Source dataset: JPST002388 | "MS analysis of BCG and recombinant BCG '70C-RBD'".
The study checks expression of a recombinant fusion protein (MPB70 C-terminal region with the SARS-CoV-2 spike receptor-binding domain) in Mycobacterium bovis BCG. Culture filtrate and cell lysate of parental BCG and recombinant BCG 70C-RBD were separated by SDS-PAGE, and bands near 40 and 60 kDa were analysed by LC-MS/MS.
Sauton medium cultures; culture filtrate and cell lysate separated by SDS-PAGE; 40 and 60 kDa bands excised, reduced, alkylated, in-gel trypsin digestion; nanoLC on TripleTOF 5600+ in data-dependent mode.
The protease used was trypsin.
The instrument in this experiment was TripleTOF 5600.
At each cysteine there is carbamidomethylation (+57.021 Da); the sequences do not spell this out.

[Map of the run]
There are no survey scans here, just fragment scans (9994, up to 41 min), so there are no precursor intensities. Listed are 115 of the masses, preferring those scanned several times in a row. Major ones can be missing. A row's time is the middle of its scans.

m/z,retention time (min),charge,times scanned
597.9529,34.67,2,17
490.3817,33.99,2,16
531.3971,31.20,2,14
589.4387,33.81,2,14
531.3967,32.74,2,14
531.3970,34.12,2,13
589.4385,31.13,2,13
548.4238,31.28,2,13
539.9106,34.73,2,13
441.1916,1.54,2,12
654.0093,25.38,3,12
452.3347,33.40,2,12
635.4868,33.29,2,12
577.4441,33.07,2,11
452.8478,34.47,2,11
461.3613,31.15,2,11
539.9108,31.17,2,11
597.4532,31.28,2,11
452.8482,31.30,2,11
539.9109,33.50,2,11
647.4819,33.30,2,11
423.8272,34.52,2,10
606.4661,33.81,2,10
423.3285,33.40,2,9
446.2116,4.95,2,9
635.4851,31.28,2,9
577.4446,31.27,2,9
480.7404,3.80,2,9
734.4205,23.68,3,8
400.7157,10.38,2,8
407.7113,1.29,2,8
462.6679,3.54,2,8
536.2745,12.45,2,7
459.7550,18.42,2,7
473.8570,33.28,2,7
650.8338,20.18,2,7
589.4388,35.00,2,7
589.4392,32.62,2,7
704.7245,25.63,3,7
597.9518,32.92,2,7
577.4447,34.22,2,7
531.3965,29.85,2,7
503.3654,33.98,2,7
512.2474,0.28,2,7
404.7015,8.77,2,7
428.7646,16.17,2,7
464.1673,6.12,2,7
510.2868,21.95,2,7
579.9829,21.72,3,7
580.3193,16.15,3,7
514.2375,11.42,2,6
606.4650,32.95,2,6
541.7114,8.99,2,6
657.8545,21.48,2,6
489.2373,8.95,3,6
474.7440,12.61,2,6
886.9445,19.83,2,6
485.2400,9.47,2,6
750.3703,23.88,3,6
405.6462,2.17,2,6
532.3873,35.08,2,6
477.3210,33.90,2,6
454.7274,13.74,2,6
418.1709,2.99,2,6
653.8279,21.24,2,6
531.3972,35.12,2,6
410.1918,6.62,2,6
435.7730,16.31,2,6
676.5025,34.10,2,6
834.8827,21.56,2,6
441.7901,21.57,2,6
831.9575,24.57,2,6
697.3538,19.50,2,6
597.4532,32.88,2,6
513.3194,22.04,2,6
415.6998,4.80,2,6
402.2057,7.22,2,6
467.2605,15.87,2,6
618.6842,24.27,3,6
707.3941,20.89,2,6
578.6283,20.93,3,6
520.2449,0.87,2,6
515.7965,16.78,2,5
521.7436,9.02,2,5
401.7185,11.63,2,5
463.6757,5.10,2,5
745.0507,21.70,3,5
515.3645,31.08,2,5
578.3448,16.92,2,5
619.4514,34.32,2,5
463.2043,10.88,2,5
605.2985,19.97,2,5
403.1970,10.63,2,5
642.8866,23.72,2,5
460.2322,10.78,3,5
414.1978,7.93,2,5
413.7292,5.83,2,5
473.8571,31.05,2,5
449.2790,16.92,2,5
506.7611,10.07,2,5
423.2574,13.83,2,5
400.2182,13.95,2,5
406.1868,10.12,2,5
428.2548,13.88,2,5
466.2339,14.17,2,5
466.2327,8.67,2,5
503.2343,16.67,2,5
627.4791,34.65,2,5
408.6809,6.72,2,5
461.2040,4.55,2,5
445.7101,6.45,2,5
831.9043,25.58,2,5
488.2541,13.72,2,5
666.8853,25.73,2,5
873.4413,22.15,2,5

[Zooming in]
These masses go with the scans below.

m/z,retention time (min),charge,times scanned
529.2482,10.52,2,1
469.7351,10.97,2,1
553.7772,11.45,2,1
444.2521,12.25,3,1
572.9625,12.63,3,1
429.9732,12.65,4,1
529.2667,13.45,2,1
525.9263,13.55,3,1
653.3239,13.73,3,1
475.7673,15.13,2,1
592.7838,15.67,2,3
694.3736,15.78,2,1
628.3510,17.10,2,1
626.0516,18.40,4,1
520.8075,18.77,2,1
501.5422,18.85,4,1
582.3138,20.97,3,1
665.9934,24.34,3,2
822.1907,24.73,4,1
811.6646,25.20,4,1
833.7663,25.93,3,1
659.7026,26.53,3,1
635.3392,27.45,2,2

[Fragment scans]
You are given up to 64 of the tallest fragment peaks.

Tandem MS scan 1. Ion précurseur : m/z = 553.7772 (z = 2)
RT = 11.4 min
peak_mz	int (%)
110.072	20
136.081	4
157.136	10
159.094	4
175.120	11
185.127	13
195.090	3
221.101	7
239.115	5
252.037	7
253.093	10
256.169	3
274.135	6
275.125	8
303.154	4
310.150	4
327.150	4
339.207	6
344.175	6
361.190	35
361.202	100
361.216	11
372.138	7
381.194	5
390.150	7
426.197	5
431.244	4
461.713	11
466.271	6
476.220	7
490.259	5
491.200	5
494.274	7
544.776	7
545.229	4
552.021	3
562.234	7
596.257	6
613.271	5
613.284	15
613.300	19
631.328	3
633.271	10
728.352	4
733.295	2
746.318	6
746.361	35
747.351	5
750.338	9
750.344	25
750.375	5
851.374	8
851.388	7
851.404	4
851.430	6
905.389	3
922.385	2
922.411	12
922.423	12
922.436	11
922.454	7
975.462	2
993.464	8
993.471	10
Possible identities:
#1 IAATHHDWR (prob. 99%)
Ion assignments: imm(H) = 110.072 | a(2) = 157.136 | imm(W) = 159.094 | y(1) = 175.120 | b(2) = 185.127 | internal TH-H2O = 221.101 | internal TH = 239.115 | internal HD = 253.093 | b(3) = 256.169 | internal HH = 275.125 | internal ATH = 310.150 | b(4)-H2O = 339.207 | y(2)-NH3 = 344.175 | y(2) = 361.202 | internal AATH = 381.194 | internal HHD = 390.150 | y(6)++ = 426.197 | y(7)++ = 461.713 | a(5) = 466.271 | y(3) = 476.220 | internal THHD = 491.200 | b(5) = 494.274 | precursor-H2O++ = 544.776 | y(4)-NH3 = 596.257 | y(4) = 613.284 | b(6)-H2O = 613.300 | b(6) = 631.328 | b(7)-H2O = 728.352 | y(5)-NH3 = 733.295 | b(7) = 746.361 | y(5) = 750.344 | y(6) = 851.388 | y(7)-NH3 = 905.389 | y(7) = 922.423 | y(8)-H2O = 975.462 | y(8) = 993.464

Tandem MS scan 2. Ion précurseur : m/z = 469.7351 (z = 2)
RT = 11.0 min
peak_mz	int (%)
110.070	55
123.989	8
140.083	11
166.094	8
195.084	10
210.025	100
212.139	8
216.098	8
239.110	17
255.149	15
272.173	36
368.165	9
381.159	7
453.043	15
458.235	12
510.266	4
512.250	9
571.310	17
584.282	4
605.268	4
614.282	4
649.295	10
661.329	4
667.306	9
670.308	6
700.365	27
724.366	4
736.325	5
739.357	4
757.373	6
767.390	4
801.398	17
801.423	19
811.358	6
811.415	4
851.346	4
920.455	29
Possible identities:
#1 HTELGEPR (prob. 99%)
Ion assignments: imm(H) = 110.070 | b(2) = 239.110 | y(2)-NH3 = 255.149 | y(2) = 272.173 | b(3) = 368.165 | y(4) = 458.235 | y(5) = 571.310 | b(6)-H2O = 649.295 | b(6) = 667.306 | y(6) = 700.365 | y(7) = 801.398

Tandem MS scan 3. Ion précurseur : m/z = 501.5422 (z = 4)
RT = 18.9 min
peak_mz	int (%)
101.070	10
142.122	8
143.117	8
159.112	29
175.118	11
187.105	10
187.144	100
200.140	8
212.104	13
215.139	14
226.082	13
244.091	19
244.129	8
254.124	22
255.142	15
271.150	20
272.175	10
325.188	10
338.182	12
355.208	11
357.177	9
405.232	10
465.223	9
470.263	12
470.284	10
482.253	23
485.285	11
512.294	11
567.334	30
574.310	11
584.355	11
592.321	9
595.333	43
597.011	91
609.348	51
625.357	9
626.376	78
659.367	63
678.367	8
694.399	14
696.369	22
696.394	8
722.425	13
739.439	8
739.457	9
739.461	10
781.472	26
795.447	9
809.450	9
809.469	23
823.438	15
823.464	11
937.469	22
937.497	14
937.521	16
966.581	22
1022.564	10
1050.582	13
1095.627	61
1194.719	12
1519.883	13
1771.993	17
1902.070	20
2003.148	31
Possible identities:
#1 TINRPNLVENILPTRPR (prob. 99%)
Ion assignments: y(1) = 175.118 | a(2) = 187.144 | internal PN = 212.104 | b(2) = 215.139 | internal EN-H2O = 226.082 | internal EN = 244.091 | y(2)-NH3 = 255.142 | internal NR = 271.150 | y(2) = 272.175 | internal PNL = 325.188 | internal PTR = 355.208 | internal ENI = 357.177 | b(7)++ = 405.232 | internal ENIL = 470.263 | internal NRPN = 482.253 | b(4) = 485.285 | y(4)-NH3 = 512.294 | y(15)+++ = 597.011 | y(5)-NH3 = 609.348 | y(5) = 626.376 | b(6)-H2O = 678.367 | b(6) = 696.369 | y(6)-NH3 = 722.425 | y(6) = 739.457 | a(7) = 781.472 | b(7) = 809.469 | y(8) = 966.581 | y(9) = 1095.627 | y(10) = 1194.719 | y(15)-NH3 = 1771.993 | y(16) = 1902.070 | precursor = 2003.148

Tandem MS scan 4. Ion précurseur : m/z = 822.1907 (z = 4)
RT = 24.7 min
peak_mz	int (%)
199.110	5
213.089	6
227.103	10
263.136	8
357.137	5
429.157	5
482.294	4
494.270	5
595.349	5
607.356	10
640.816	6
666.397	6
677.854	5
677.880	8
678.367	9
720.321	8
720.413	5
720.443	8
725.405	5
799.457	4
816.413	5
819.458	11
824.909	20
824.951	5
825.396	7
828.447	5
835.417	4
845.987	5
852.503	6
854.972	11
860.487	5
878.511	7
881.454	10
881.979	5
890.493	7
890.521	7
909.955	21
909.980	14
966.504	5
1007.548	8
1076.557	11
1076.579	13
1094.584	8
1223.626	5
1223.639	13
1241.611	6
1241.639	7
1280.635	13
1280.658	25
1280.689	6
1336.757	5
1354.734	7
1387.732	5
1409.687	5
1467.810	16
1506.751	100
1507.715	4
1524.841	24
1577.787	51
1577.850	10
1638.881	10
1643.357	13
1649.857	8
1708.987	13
Possible identities:
#1 AVVSHIIGTESFLLGIAAPEPDTDVSALAHVR (prob. 99%)
Ion assignments: internal PE-CO = 199.110 | internal PD = 213.089 | internal PE = 227.103 | internal PDTD = 429.157 | y(4) = 482.294 | b(5) = 494.270 | y(5) = 595.349 | b(6) = 607.356 | y(12)++ = 640.816 | y(6) = 666.397 | b(13)++ = 677.880 | b(7) = 720.443 | b(14)-H2O++ = 725.405 | y(16)-NH3++ = 816.413 | b(16)++ = 819.458 | y(16)++ = 824.909 | b(17)-H2O++ = 845.987 | y(8) = 852.503 | b(17)++ = 854.972 | b(9)-H2O = 860.487 | b(9) = 878.511 | y(17)++ = 881.454 | b(18)++ = 890.493 | y(18)++ = 909.980 | y(19)++ = 966.504 | b(10) = 1007.548 | b(11)-H2O = 1076.579 | b(11) = 1094.584 | b(12)-H2O = 1223.639 | b(12) = 1241.639 | y(12) = 1280.658 | b(13)-H2O = 1336.757 | b(13) = 1354.734 | y(27)-H2O++ = 1387.732 | y(13) = 1409.687 | b(14) = 1467.810 | y(14) = 1506.751 | b(15) = 1524.841 | y(15) = 1577.787 | precursor++ = 1643.357 | b(17) = 1708.987

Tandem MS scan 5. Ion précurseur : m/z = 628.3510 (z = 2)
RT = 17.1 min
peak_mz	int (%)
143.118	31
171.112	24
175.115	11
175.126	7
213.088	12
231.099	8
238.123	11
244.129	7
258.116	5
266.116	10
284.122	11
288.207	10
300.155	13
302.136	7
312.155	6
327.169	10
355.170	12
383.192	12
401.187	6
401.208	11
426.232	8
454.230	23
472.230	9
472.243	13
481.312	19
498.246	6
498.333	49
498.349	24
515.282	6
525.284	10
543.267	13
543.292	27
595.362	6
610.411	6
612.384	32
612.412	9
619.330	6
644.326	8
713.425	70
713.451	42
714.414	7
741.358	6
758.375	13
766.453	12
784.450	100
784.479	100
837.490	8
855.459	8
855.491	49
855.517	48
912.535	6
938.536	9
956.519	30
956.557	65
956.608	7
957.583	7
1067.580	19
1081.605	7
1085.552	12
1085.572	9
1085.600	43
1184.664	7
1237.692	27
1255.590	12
Possible identities:
#1 AVETAATNPLIR (prob. 99%)
Ion assignments: a(2) = 143.118 | b(2) = 171.112 | y(1) = 175.115 | internal ET-H2O = 213.088 | internal ET = 231.099 | internal TAA = 244.129 | internal ETA-H2O = 284.122 | y(2) = 288.207 | b(3) = 300.155 | internal ETA = 302.136 | b(4)-H2O = 383.192 | b(4) = 401.208 | internal TNPL = 426.232 | b(5)-H2O = 454.230 | b(5) = 472.243 | y(4)-NH3 = 481.312 | y(4) = 498.333 | a(6) = 515.282 | b(6)-H2O = 525.284 | b(6) = 543.267 | y(10)++ = 543.292 | y(5)-NH3 = 595.362 | y(5) = 612.384 | precursor-H2O++ = 619.330 | b(7) = 644.326 | y(6) = 713.425 | b(8)-NH3 = 741.358 | b(8) = 758.375 | y(7)-H2O = 766.453 | y(7) = 784.479 | y(8)-H2O = 837.490 | y(8) = 855.517 | y(9)-H2O = 938.536 | y(9) = 956.557 | y(10)-H2O = 1067.580 | b(11) = 1081.605 | y(10) = 1085.600 | y(11) = 1184.664

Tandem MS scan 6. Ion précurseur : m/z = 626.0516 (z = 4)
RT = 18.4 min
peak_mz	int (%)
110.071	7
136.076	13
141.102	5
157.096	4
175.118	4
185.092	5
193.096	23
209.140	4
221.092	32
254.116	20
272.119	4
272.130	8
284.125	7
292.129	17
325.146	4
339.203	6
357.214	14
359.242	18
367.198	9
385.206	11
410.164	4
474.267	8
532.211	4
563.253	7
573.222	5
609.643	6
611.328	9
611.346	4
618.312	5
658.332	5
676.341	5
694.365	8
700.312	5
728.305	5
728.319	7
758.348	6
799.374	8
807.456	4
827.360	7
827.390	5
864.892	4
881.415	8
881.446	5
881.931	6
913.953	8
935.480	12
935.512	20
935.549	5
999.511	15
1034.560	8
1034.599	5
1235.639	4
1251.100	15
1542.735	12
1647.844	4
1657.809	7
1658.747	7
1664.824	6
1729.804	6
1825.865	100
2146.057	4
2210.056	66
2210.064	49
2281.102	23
Possible identities:
#1 GYAPSSIPADGSYHVGALM(+15.99)HDALR (prob. 99%)
Ion assignments: imm(H) = 110.071 | imm(Y) = 136.076 | internal VG = 157.096 | y(1) = 175.118 | internal PS = 185.092 | a(2) = 193.096 | b(2) = 221.092 | internal PSS-H2O = 254.116 | internal PSS = 272.119 | internal PAD = 284.125 | b(3) = 292.129 | y(3) = 359.242 | internal PSSI = 385.206 | y(4) = 474.267 | b(6) = 563.253 | y(5) = 611.328 | y(11)++ = 618.312 | b(7)-H2O = 658.332 | b(7) = 676.341 | y(6)-CH4SO = 694.365 | y(6) = 758.348 | y(7)-CH4SO = 807.456 | y(16)++ = 864.892 | y(9)-CH4SO = 935.512 | y(9) = 999.511 | y(10)-CH4SO = 1034.560 | y(11) = 1235.639 | precursor++ = 1251.100 | y(14) = 1542.735 | y(15) = 1657.809 | y(16)-CH4SO = 1664.824 | y(17) = 1825.865 | y(21)-CH4SO = 2146.057 | y(21) = 2210.064 | y(22) = 2281.102

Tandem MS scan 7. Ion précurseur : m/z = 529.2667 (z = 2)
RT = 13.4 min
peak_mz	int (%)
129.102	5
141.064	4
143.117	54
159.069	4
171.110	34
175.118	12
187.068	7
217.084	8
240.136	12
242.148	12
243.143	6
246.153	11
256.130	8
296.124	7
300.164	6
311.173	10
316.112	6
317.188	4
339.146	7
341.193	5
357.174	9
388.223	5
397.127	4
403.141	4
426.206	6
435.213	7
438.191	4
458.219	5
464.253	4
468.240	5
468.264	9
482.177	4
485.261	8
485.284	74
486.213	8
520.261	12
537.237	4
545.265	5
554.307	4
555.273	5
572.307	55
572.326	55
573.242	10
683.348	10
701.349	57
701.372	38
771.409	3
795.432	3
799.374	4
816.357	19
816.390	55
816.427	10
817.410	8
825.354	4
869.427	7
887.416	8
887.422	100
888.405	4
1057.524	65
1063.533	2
Possible identities:
#1 GIADESPAAAR (prob. 99%)
Ion assignments: a(2) = 143.117 | b(2) = 171.110 | y(1) = 175.118 | internal AD = 187.068 | internal ES = 217.084 | internal PAA = 240.136 | b(3) = 242.148 | y(5)++ = 243.143 | y(2) = 246.153 | internal SPA = 256.130 | y(3)-NH3 = 300.164 | internal PAAA = 311.173 | internal ADE = 316.112 | y(3) = 317.188 | b(4) = 357.174 | y(4) = 388.223 | internal ADES = 403.141 | y(9)-H2O++ = 435.213 | a(5) = 458.219 | y(5) = 485.284 | b(5) = 486.213 | precursor-H2O++ = 520.261 | y(6)-H2O = 554.307 | y(6)-NH3 = 555.273 | y(6) = 572.307 | b(6) = 573.242 | y(7)-H2O = 683.348 | y(7) = 701.349 | y(8) = 816.390 | y(9) = 887.422 | precursor = 1057.524

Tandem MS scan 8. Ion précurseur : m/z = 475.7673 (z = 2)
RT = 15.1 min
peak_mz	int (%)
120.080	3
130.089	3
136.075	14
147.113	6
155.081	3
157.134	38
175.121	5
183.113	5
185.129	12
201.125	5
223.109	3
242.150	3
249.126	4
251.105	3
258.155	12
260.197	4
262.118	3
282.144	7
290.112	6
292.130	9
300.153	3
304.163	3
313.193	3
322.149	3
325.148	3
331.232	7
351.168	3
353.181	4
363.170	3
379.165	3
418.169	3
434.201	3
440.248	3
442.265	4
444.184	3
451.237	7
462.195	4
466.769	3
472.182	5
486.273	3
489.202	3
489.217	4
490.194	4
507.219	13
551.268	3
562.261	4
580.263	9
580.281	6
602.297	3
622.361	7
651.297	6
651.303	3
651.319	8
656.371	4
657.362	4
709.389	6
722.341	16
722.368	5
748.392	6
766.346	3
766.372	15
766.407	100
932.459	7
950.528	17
Possible identities:
#1 AIGSYQAIK (prob. 99%)
Ion assignments: y(1)-NH3 = 130.089 | imm(Y) = 136.075 | y(1) = 147.113 | a(2) = 157.134 | b(2) = 185.129 | internal SY-CO = 223.109 | b(3) = 242.150 | internal SY = 251.105 | y(2) = 260.197 | internal YQ = 292.130 | internal QAI = 313.193 | y(3) = 331.232 | internal YQA = 363.170 | internal SYQ = 379.165 | y(8)++ = 440.248 | y(4)-NH3 = 442.265 | precursor-H2O++ = 466.769 | b(6)-H2O = 602.297 | y(5) = 622.361 | y(6) = 709.389 | y(7)-H2O = 748.392 | y(7) = 766.407 | precursor = 950.528

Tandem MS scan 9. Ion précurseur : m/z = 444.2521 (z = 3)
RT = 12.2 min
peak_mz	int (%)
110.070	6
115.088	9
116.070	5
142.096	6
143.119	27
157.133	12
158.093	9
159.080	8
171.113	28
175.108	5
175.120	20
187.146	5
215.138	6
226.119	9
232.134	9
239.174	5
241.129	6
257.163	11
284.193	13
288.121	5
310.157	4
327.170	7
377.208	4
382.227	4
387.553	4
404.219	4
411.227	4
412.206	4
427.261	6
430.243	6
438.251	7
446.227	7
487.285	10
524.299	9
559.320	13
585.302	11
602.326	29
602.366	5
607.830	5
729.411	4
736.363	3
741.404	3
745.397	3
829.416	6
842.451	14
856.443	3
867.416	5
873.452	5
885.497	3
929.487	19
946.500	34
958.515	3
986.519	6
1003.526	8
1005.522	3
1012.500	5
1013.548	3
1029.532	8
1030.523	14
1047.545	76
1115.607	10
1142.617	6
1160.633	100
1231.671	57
Possible identities:
#1 VAITSTRPQTTR (prob. 99%)
Ion assignments: a(2) = 143.119 | y(1)-NH3 = 158.093 | b(2) = 171.113 | y(1) = 175.120 | internal IT-CO = 187.146 | internal IT = 215.138 | internal PQ = 226.119 | b(3) = 284.193 | internal PQT = 327.170 | y(3) = 377.208 | y(10)+++ = 387.553 | y(11)+++ = 411.227 | y(7)++ = 430.243 | precursor-H2O+++ = 438.251 | internal TSTR = 446.227 | y(9)++ = 524.299 | y(5)-NH3 = 585.302 | y(5) = 602.326 | y(11)-NH3++ = 607.830 | b(7) = 729.411 | y(6)-NH3 = 741.404 | y(7)-NH3 = 842.451 | y(8)-NH3 = 929.487 | y(8) = 946.500 | y(9)-H2O = 1029.532 | y(9)-NH3 = 1030.523 | y(9) = 1047.545 | y(10)-H2O = 1142.617 | y(10) = 1160.633 | y(11) = 1231.671

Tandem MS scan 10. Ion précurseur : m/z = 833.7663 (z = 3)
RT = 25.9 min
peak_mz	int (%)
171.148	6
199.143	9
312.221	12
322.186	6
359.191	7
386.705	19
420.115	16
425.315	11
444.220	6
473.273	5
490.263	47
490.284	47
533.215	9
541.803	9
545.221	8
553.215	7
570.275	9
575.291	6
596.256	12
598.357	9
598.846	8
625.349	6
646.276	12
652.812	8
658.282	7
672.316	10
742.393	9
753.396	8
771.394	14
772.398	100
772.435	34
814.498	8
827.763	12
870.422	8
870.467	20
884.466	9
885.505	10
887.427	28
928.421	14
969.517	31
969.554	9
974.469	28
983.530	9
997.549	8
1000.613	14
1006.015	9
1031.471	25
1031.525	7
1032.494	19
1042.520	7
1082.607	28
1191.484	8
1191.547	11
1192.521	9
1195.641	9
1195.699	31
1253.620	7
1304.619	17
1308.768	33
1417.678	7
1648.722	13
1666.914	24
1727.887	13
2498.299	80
Possible identities:
#1 VVLLDDSGAVLLLCGSDPANPAFR (prob. 99%)
Ion assignments: a(2) = 171.148 | b(2) = 199.143 | b(3) = 312.221 | y(2) = 322.186 | y(7)++ = 386.705 | internal CGSD = 420.115 | b(4) = 425.315 | y(8)++ = 444.220 | y(4) = 490.284 | y(11)++ = 596.256 | y(12)++ = 652.812 | b(7) = 742.393 | y(7) = 772.398 | precursor-H2O+++ = 827.763 | y(8)-NH3 = 870.422 | b(9) = 870.467 | y(8) = 887.427 | b(10) = 969.517 | y(9) = 974.469 | y(10) = 1031.471 | b(11) = 1082.607 | y(11) = 1191.547 | b(12) = 1195.699 | y(12) = 1304.619 | b(13) = 1308.768 | y(13) = 1417.678 | b(17) = 1727.887

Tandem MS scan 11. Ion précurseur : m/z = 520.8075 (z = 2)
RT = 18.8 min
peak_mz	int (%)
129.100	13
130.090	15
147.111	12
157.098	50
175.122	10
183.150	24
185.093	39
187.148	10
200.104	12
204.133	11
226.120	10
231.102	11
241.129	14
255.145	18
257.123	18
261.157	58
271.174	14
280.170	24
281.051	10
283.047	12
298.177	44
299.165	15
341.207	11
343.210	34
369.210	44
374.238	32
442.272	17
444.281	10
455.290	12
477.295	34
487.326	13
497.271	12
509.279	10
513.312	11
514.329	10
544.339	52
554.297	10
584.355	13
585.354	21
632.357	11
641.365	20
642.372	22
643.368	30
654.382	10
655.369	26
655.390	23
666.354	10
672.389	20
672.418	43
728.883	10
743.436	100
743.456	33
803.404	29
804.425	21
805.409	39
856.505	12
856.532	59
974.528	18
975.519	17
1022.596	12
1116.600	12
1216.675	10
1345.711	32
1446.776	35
Possible identities:
#1 SPLAQGLLGGK (prob. 99%)
Ion assignments: y(1)-H2O = 129.100 | y(1)-NH3 = 130.090 | y(1) = 147.111 | a(2) = 157.098 | b(2) = 185.093 | internal AQ = 200.104 | y(2) = 204.133 | internal AQG = 257.123 | y(3) = 261.157 | b(3)-H2O = 280.170 | b(3) = 298.177 | b(4) = 369.210 | y(4) = 374.238 | y(10)++ = 477.295 | y(5) = 487.326 | b(5) = 497.271 | y(6) = 544.339 | b(6) = 554.297 | y(7)-NH3 = 655.369 | y(7) = 672.418 | y(8) = 743.436 | y(9) = 856.532

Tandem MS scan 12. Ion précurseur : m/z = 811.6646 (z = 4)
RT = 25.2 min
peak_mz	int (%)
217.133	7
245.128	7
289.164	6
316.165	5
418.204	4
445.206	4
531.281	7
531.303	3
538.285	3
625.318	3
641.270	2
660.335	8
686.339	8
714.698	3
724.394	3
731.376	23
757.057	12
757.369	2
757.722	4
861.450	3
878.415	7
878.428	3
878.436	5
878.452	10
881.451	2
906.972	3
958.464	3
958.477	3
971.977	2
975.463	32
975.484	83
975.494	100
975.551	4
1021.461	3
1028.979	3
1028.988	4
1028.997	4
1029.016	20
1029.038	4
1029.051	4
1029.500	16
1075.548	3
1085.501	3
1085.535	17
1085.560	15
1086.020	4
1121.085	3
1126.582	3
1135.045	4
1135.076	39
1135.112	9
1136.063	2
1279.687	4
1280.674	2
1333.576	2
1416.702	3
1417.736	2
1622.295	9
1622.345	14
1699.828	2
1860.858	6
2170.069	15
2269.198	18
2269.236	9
Possible identities:
#1 PVVSNQVHFSLAHPDALEDLVPFAELENR (prob. 99%)
Ion assignments: internal PF-CO = 217.133 | internal PF = 245.128 | y(2) = 289.164 | internal PFA = 316.165 | y(3) = 418.204 | internal PFAE = 445.206 | y(4) = 531.281 | b(6) = 625.318 | internal PDALED = 641.270 | y(5) = 660.335 | b(19)+++ = 686.339 | b(7) = 724.394 | y(6) = 731.376 | b(21)+++ = 757.057 | b(8) = 861.450 | y(7) = 878.436 | b(17)++ = 906.972 | y(8)-NH3 = 958.464 | y(8) = 975.494 | b(19)++ = 1029.016 | b(20)++ = 1085.560 | b(21)-NH3++ = 1126.582 | b(21)++ = 1135.076 | b(12) = 1279.687 | b(12) M+1 = 1280.674 | b(13) = 1416.702 | b(16) = 1699.828 | b(20) = 2170.069 | b(21) = 2269.198

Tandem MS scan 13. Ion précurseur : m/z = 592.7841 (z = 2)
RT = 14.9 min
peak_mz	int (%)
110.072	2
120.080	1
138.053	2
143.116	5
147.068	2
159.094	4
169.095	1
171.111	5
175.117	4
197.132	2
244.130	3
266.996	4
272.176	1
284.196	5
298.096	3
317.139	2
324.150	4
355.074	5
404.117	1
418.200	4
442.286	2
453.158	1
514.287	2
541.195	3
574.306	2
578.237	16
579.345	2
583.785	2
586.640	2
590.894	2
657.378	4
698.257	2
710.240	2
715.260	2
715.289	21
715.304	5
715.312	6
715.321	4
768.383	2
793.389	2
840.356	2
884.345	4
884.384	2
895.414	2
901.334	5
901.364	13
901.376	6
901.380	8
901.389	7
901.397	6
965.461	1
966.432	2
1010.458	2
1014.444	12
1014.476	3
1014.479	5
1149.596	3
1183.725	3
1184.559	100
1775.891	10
Possible identities:
#1 AVLWHCQDR (prob. 99%)
Ion assignments: imm(H) = 110.072 | a(2) = 143.116 | imm(W) = 159.094 | b(2) = 171.111 | y(1) = 175.117 | b(3) = 284.196 | internal CQD = 404.117 | y(3) = 418.200 | y(4) = 578.237 | precursor-H2O++ = 583.785 | y(5)-NH3 = 698.257 | y(5) = 715.289 | y(6)-NH3 = 884.345 | b(7) = 895.414 | y(6) = 901.376 | b(8) = 1010.458 | y(7) = 1014.444 | precursor = 1184.559

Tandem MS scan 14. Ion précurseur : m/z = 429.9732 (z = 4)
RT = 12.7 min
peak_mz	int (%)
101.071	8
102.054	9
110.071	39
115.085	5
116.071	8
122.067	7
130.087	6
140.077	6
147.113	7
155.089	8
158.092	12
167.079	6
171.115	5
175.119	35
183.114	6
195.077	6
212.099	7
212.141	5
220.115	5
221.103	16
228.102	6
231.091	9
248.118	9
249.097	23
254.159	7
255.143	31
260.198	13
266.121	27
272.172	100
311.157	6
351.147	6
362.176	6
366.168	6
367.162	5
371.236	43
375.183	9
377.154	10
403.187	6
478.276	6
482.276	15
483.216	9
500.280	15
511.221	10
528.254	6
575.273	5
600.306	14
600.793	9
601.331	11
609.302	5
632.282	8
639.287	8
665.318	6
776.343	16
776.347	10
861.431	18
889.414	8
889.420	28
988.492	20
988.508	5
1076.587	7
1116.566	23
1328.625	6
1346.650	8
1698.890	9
Possible identities:
#1 GSTQHQHLVQTEVPR (prob. 99%)
Ion assignments: imm(Q) = 101.071 | imm(E) = 102.054 | imm(H) = 110.071 | y(1)-NH3 = 158.092 | y(1) = 175.119 | b(3)-H2O = 228.102 | y(2)-H2O = 254.159 | y(2)-NH3 = 255.143 | internal QH = 266.121 | y(2) = 272.172 | y(3) = 371.236 | internal HQH = 403.187 | internal QHLV = 478.276 | y(4)-H2O = 482.276 | y(4) = 500.280 | b(5) = 511.221 | b(11)-H2O++ = 600.306 | b(11)-NH3++ = 600.793 | y(5) = 601.331 | b(11)++ = 609.302 | b(6) = 639.287 | b(12)-NH3++ = 665.318 | b(7) = 776.343 | a(8) = 861.431 | b(8) = 889.420 | b(9) = 988.492 | b(10) = 1116.566 | b(12)-H2O = 1328.625 | b(12) = 1346.650

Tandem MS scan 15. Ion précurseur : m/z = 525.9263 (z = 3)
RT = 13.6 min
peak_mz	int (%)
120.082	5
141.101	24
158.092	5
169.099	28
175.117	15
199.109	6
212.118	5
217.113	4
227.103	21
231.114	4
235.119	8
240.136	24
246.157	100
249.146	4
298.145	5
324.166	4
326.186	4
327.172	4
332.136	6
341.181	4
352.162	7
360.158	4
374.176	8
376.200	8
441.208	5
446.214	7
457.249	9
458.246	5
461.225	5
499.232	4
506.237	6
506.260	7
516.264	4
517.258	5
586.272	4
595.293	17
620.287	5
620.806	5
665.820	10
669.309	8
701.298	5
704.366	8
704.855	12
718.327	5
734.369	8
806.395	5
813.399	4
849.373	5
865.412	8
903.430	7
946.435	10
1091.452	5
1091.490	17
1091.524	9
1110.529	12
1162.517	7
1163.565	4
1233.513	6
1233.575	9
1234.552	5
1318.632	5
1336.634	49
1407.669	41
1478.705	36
Possible identities:
#1 PAAPEFPDRHPDAR (prob. 99%)
Ion assignments: imm(F) = 120.082 | a(2) = 141.101 | y(1)-NH3 = 158.092 | b(2) = 169.099 | y(1) = 175.117 | internal PE-CO = 199.109 | internal PE = 227.103 | internal HP = 235.119 | b(3) = 240.136 | y(2) = 246.157 | y(5)++ = 298.145 | internal FPD = 360.158 | internal PEF = 374.176 | y(6)++ = 376.200 | y(4)-NH3 = 441.208 | y(11)+++ = 446.214 | y(4) = 458.246 | y(5) = 595.293 | y(10)++ = 620.287 | b(12)++ = 665.820 | y(12)++ = 704.366 | internal PDRHPD = 718.327 | y(6)-NH3 = 734.369 | y(7)-NH3 = 849.373 | y(8)-NH3 = 946.435 | y(9) = 1110.529 | y(11)-H2O = 1318.632 | y(11) = 1336.634 | y(12) = 1407.669 | y(13) = 1478.705

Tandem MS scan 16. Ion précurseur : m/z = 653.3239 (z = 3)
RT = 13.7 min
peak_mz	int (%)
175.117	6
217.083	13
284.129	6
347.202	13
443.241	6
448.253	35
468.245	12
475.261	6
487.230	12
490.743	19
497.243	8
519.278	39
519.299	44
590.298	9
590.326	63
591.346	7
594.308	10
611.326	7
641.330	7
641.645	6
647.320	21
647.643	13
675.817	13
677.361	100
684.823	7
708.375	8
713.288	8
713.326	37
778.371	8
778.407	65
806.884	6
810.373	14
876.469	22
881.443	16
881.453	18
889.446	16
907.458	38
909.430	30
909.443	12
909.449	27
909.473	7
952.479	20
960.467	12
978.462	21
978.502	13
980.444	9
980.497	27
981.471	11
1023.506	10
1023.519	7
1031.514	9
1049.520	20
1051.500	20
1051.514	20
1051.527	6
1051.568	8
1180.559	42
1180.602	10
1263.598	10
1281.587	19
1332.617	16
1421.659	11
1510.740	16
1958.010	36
Possible identities:
#1 SENRPEPVAAETSAATTAR (prob. 99%)
Ion assignments: y(1) = 175.117 | b(2) = 217.083 | b(5)-NH3++ = 284.129 | y(3) = 347.202 | y(4) = 448.253 | internal PVAAE = 468.245 | b(4) = 487.230 | b(9)++ = 490.743 | internal ENRP = 497.243 | y(5) = 519.278 | y(6) = 590.326 | precursor-H2O+++ = 647.320 | precursor-NH3+++ = 647.643 | b(13)-H2O++ = 675.817 | y(7) = 677.361 | b(13)++ = 684.823 | b(6) = 713.326 | y(8) = 778.407 | b(7) = 810.373 | a(8) = 881.443 | y(9)-H2O = 889.446 | y(9) = 907.458 | b(8) = 909.443 | a(9) = 952.479 | y(10)-H2O = 960.467 | y(10) = 978.502 | b(9) = 980.497 | a(10) = 1023.519 | y(11)-H2O = 1031.514 | y(11) = 1049.520 | b(10) = 1051.514 | b(11) = 1180.559 | b(12)-H2O = 1263.598 | b(12) = 1281.587 | b(14)-H2O = 1421.659 | b(15) = 1510.740

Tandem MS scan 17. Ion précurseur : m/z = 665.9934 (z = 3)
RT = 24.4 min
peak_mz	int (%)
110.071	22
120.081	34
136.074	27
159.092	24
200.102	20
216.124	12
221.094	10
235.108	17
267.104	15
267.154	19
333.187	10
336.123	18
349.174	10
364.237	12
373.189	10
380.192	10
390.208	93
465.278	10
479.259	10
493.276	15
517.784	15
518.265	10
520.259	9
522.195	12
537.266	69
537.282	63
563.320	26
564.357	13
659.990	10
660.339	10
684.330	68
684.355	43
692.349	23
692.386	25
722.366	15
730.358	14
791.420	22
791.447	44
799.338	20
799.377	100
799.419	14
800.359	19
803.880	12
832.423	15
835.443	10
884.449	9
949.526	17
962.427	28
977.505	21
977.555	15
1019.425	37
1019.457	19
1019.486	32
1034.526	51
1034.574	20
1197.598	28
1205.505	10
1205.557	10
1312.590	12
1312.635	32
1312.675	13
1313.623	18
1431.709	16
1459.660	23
Possible identities:
#1 AQLLHEVWGYDFFGGTR (prob. 99%)
Ion assignments: imm(H) = 110.071 | imm(F) = 120.081 | imm(Y) = 136.074 | imm(W) = 159.092 | b(2) = 200.102 | internal GY = 221.094 | internal HE = 267.104 | y(3) = 333.187 | internal GYD = 336.123 | internal LLH = 364.237 | y(4)-NH3 = 373.189 | internal LHE = 380.192 | y(4) = 390.208 | internal LHEV = 479.259 | internal LLHE = 493.276 | b(9)++ = 517.784 | y(5)-NH3 = 520.259 | internal WGYD = 522.195 | y(5) = 537.282 | b(5) = 563.320 | precursor-H2O+++ = 659.990 | precursor-NH3+++ = 660.339 | y(6) = 684.355 | b(6) = 692.386 | b(12)++ = 730.358 | b(7) = 791.447 | y(7) = 799.377 | b(13)++ = 803.880 | b(14)++ = 832.423 | a(8) = 949.526 | y(8) = 962.427 | b(8) = 977.505 | y(9) = 1019.457 | b(9) = 1034.526 | b(10) = 1197.598 | y(10) = 1205.557 | b(11) = 1312.635 | b(11) M+1 = 1313.623 | a(12) = 1431.709 | b(12) = 1459.660

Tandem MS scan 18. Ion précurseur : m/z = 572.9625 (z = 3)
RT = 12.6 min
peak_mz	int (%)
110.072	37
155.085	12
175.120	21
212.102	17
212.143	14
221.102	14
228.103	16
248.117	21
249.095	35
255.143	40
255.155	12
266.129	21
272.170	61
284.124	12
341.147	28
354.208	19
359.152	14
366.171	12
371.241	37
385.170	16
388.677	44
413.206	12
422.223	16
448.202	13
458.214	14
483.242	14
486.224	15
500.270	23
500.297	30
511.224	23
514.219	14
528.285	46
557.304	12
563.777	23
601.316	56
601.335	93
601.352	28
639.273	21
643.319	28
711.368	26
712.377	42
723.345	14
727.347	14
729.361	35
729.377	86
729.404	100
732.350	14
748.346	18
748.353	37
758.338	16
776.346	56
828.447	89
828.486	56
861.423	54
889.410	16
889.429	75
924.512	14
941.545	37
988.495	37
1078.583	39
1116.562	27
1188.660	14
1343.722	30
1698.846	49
The same neutral mass as scan 14, in a different charge state and at about the same time. The peaks in common include scan 14's b(8), b(9), b(10), y(1), y(2), y(3), y(4) and y(5).
Possible identities:
#1 GSTQHQHLVQTEVPR (prob. 99%)
Ion assignments: imm(H) = 110.072 | y(1) = 175.120 | b(3)-H2O = 228.103 | y(2)-NH3 = 255.143 | internal QH = 266.129 | y(2) = 272.170 | internal QTE-H2O = 341.147 | y(3)-NH3 = 354.208 | internal QTE = 359.152 | y(3) = 371.241 | b(7)++ = 388.677 | y(4)-NH3 = 483.242 | b(9)-NH3++ = 486.224 | y(4) = 500.270 | b(5) = 511.224 | y(5) = 601.335 | b(6) = 639.273 | y(6)-H2O = 711.368 | y(6)-NH3 = 712.377 | b(13)++ = 723.345 | y(6) = 729.377 | a(7) = 748.346 | b(7)-H2O = 758.338 | b(7) = 776.346 | y(7) = 828.447 | a(8) = 861.423 | b(8) = 889.429 | y(8)-NH3 = 924.512 | y(8) = 941.545 | b(9) = 988.495 | y(9) = 1078.583 | b(10) = 1116.562 | y(10)-H2O = 1188.660 | y(11) = 1343.722

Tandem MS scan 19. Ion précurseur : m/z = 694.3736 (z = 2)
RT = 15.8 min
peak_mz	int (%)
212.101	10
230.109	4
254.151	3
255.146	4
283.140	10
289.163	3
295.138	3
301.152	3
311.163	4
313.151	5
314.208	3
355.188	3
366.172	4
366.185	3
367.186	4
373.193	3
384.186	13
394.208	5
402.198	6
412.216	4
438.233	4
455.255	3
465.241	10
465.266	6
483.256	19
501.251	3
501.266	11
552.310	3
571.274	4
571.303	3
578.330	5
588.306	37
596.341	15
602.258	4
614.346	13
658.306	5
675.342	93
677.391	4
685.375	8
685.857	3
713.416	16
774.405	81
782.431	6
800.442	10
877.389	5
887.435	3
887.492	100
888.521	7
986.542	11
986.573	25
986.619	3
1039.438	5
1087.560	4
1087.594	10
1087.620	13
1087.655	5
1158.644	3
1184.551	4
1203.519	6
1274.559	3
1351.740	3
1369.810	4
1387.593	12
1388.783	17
Possible identities:
#1 AGTATVLVSPTTNR (prob. 90%)
Ion assignments: b(3)-H2O = 212.101 | b(3) = 230.109 | b(4)-H2O = 283.140 | y(2) = 289.163 | b(4) = 301.152 | internal TVL = 314.208 | b(5)-H2O = 384.186 | b(5) = 402.198 | b(6)-H2O = 483.256 | b(6) = 501.266 | y(5)-NH3 = 571.274 | y(11)-NH3++ = 571.303 | y(5) = 588.306 | b(7)-H2O = 596.341 | b(7) = 614.346 | y(6)-NH3 = 658.306 | y(6) = 675.342 | precursor-H2O++ = 685.375 | precursor-NH3++ = 685.857 | b(8) = 713.416 | y(7) = 774.405 | b(9)-H2O = 782.431 | b(9) = 800.442 | y(8) = 887.492 | y(9) = 986.573 | y(10) = 1087.620 | y(11) = 1158.644

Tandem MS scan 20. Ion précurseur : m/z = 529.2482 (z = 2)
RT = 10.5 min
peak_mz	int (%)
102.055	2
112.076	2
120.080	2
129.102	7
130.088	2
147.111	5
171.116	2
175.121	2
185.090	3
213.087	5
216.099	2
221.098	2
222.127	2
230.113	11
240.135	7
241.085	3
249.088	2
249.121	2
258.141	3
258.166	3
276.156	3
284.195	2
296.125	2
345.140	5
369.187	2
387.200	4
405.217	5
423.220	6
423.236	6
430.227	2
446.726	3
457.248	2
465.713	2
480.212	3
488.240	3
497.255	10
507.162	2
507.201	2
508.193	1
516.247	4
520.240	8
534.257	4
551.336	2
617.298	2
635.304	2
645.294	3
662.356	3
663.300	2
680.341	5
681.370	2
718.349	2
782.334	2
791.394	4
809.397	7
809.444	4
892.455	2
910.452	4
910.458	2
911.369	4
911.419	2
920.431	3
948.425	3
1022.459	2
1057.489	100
Possible identities:
#1 M(+15.99)TEEKFEK (prob. 99%)
Ion assignments: imm(E) = 102.055 | imm(F) = 120.080 | y(1)-H2O = 129.102 | y(1)-NH3 = 130.088 | y(1) = 147.111 | b(2)-CH4SO = 185.090 | a(2) = 221.098 | b(2) = 249.088 | y(2)-H2O = 258.141 | y(2) = 276.156 | y(6)++ = 405.217 | y(3) = 423.220 | y(7)-H2O++ = 446.726 | b(4) = 507.162 | precursor-H2O++ = 520.240 | internal EEKF = 534.257 | y(4) = 551.336 | y(5)-H2O = 662.356 | y(5) = 680.341 | b(6) = 782.334 | y(6)-H2O = 791.394 | y(6) = 809.397 | y(7)-H2O = 892.455 | y(7) = 910.452 | b(7) = 911.369 | precursor = 1057.489

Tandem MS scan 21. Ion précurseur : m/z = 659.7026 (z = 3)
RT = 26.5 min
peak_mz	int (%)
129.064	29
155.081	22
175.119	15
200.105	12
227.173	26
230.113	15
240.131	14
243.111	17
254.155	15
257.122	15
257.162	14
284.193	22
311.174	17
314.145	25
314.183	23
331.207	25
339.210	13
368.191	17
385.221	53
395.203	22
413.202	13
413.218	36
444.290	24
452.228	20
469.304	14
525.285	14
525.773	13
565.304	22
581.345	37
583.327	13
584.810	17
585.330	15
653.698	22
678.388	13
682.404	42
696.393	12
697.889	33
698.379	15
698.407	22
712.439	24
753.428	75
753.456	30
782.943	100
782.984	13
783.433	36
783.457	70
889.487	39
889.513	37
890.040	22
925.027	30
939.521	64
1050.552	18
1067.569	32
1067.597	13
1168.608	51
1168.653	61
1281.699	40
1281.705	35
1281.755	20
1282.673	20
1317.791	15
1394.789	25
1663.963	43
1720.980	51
Possible identities:
#1 AGAGGVGLILTQWATHLGVR (prob. 99%)
Ion assignments: b(2) = 129.064 | y(1) = 175.119 | b(3) = 200.105 | internal LI = 227.173 | internal TQ = 230.113 | internal GAGG = 243.111 | b(4) = 257.122 | y(2)-NH3 = 257.162 | internal GLI = 284.193 | b(5) = 314.145 | y(3)-NH3 = 314.183 | y(3) = 331.207 | a(6) = 385.221 | b(6)-H2O = 395.203 | b(6) = 413.218 | y(4) = 444.290 | b(7)-H2O = 452.228 | y(9)-H2O++ = 525.285 | y(9)-NH3++ = 525.773 | b(8)-H2O = 565.304 | y(5) = 581.345 | b(8) = 583.327 | y(10)++ = 584.810 | precursor-H2O+++ = 653.698 | b(9)-H2O = 678.388 | y(6) = 682.404 | b(9) = 696.393 | y(12)++ = 697.889 | y(12)++ M+1 = 698.379 | y(7) = 753.428 | y(14)++ = 782.943 | y(14)++ M+1 = 783.433 | y(14)++ M+1 = 783.457 | y(17)++ = 889.513 | y(18)++ = 925.027 | y(8) = 939.521 | y(9)-NH3 = 1050.552 | y(9) = 1067.569 | y(10) = 1168.608 | y(11) = 1281.705 | y(12) = 1394.789 | y(15) = 1663.963 | y(16) = 1720.980

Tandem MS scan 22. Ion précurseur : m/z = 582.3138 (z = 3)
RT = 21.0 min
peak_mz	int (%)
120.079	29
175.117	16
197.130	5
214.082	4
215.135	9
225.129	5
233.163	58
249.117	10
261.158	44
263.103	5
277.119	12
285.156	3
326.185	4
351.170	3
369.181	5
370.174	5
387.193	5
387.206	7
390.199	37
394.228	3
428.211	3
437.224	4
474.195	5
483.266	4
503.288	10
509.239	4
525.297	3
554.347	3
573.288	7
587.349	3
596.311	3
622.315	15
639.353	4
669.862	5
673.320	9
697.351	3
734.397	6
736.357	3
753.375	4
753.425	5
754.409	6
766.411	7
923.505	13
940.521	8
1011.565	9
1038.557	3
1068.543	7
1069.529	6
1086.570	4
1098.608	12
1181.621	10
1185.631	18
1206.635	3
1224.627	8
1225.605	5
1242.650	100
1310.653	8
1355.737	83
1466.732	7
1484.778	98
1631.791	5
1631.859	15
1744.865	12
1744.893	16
Possible identities:
#1 LFEIGSSAGLNLRPDR (prob. 99%)
Ion assignments: imm(F) = 120.079 | y(1) = 175.117 | a(2) = 233.163 | b(2) = 261.158 | internal FE = 277.119 | internal GLN = 285.156 | y(3)-H2O = 369.181 | y(3)-NH3 = 370.174 | y(3) = 387.193 | b(3) = 390.199 | b(4) = 503.288 | y(4)-H2O = 525.297 | y(5)-NH3 = 639.353 | y(13)-NH3++ = 669.862 | y(8)-NH3 = 923.505 | y(8) = 940.521 | y(9) = 1011.565 | y(10) = 1098.608 | y(11) = 1185.631 | y(12)-H2O = 1224.627 | y(12)-NH3 = 1225.605 | y(12) = 1242.650 | y(13) = 1355.737 | y(14)-H2O = 1466.732 | y(14) = 1484.778 | y(15) = 1631.859

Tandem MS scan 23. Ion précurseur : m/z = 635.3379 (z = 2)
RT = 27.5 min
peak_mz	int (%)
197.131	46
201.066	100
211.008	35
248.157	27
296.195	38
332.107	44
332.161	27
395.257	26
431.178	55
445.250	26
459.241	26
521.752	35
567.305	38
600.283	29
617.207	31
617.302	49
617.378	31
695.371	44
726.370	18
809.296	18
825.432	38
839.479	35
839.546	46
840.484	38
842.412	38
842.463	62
Possible identities: unassigned

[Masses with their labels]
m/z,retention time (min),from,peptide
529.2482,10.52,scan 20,M(+15.99)TEEKFEK
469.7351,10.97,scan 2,HTELGEPR
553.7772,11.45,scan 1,IAATHHDWR
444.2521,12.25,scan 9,VAITSTRPQTTR
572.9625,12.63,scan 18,GSTQHQHLVQTEVPR
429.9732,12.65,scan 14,GSTQHQHLVQTEVPR
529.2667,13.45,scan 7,GIADESPAAAR
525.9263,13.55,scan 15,PAAPEFPDRHPDAR
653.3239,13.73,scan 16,SENRPEPVAAETSAATTAR
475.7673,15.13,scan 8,AIGSYQAIK
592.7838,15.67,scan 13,AVLWHCQDR
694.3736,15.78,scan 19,AGTATVLVSPTTNR
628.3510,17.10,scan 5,AVETAATNPLIR
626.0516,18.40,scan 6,GYAPSSIPADGSYHVGALM(+15.99)HDALR
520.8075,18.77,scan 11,SPLAQGLLGGK
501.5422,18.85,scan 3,TINRPNLVENILPTRPR
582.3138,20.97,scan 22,LFEIGSSAGLNLRPDR
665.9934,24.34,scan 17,AQLLHEVWGYDFFGGTR
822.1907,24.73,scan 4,AVVSHIIGTESFLLGIAAPEPDTDVSALAHVR
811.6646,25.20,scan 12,PVVSNQVHFSLAHPDALEDLVPFAELENR
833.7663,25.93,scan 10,VVLLDDSGAVLLLCGSDPANPAFR
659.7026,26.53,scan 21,AGAGGVGLILTQWATHLGVR
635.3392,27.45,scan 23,unlabelled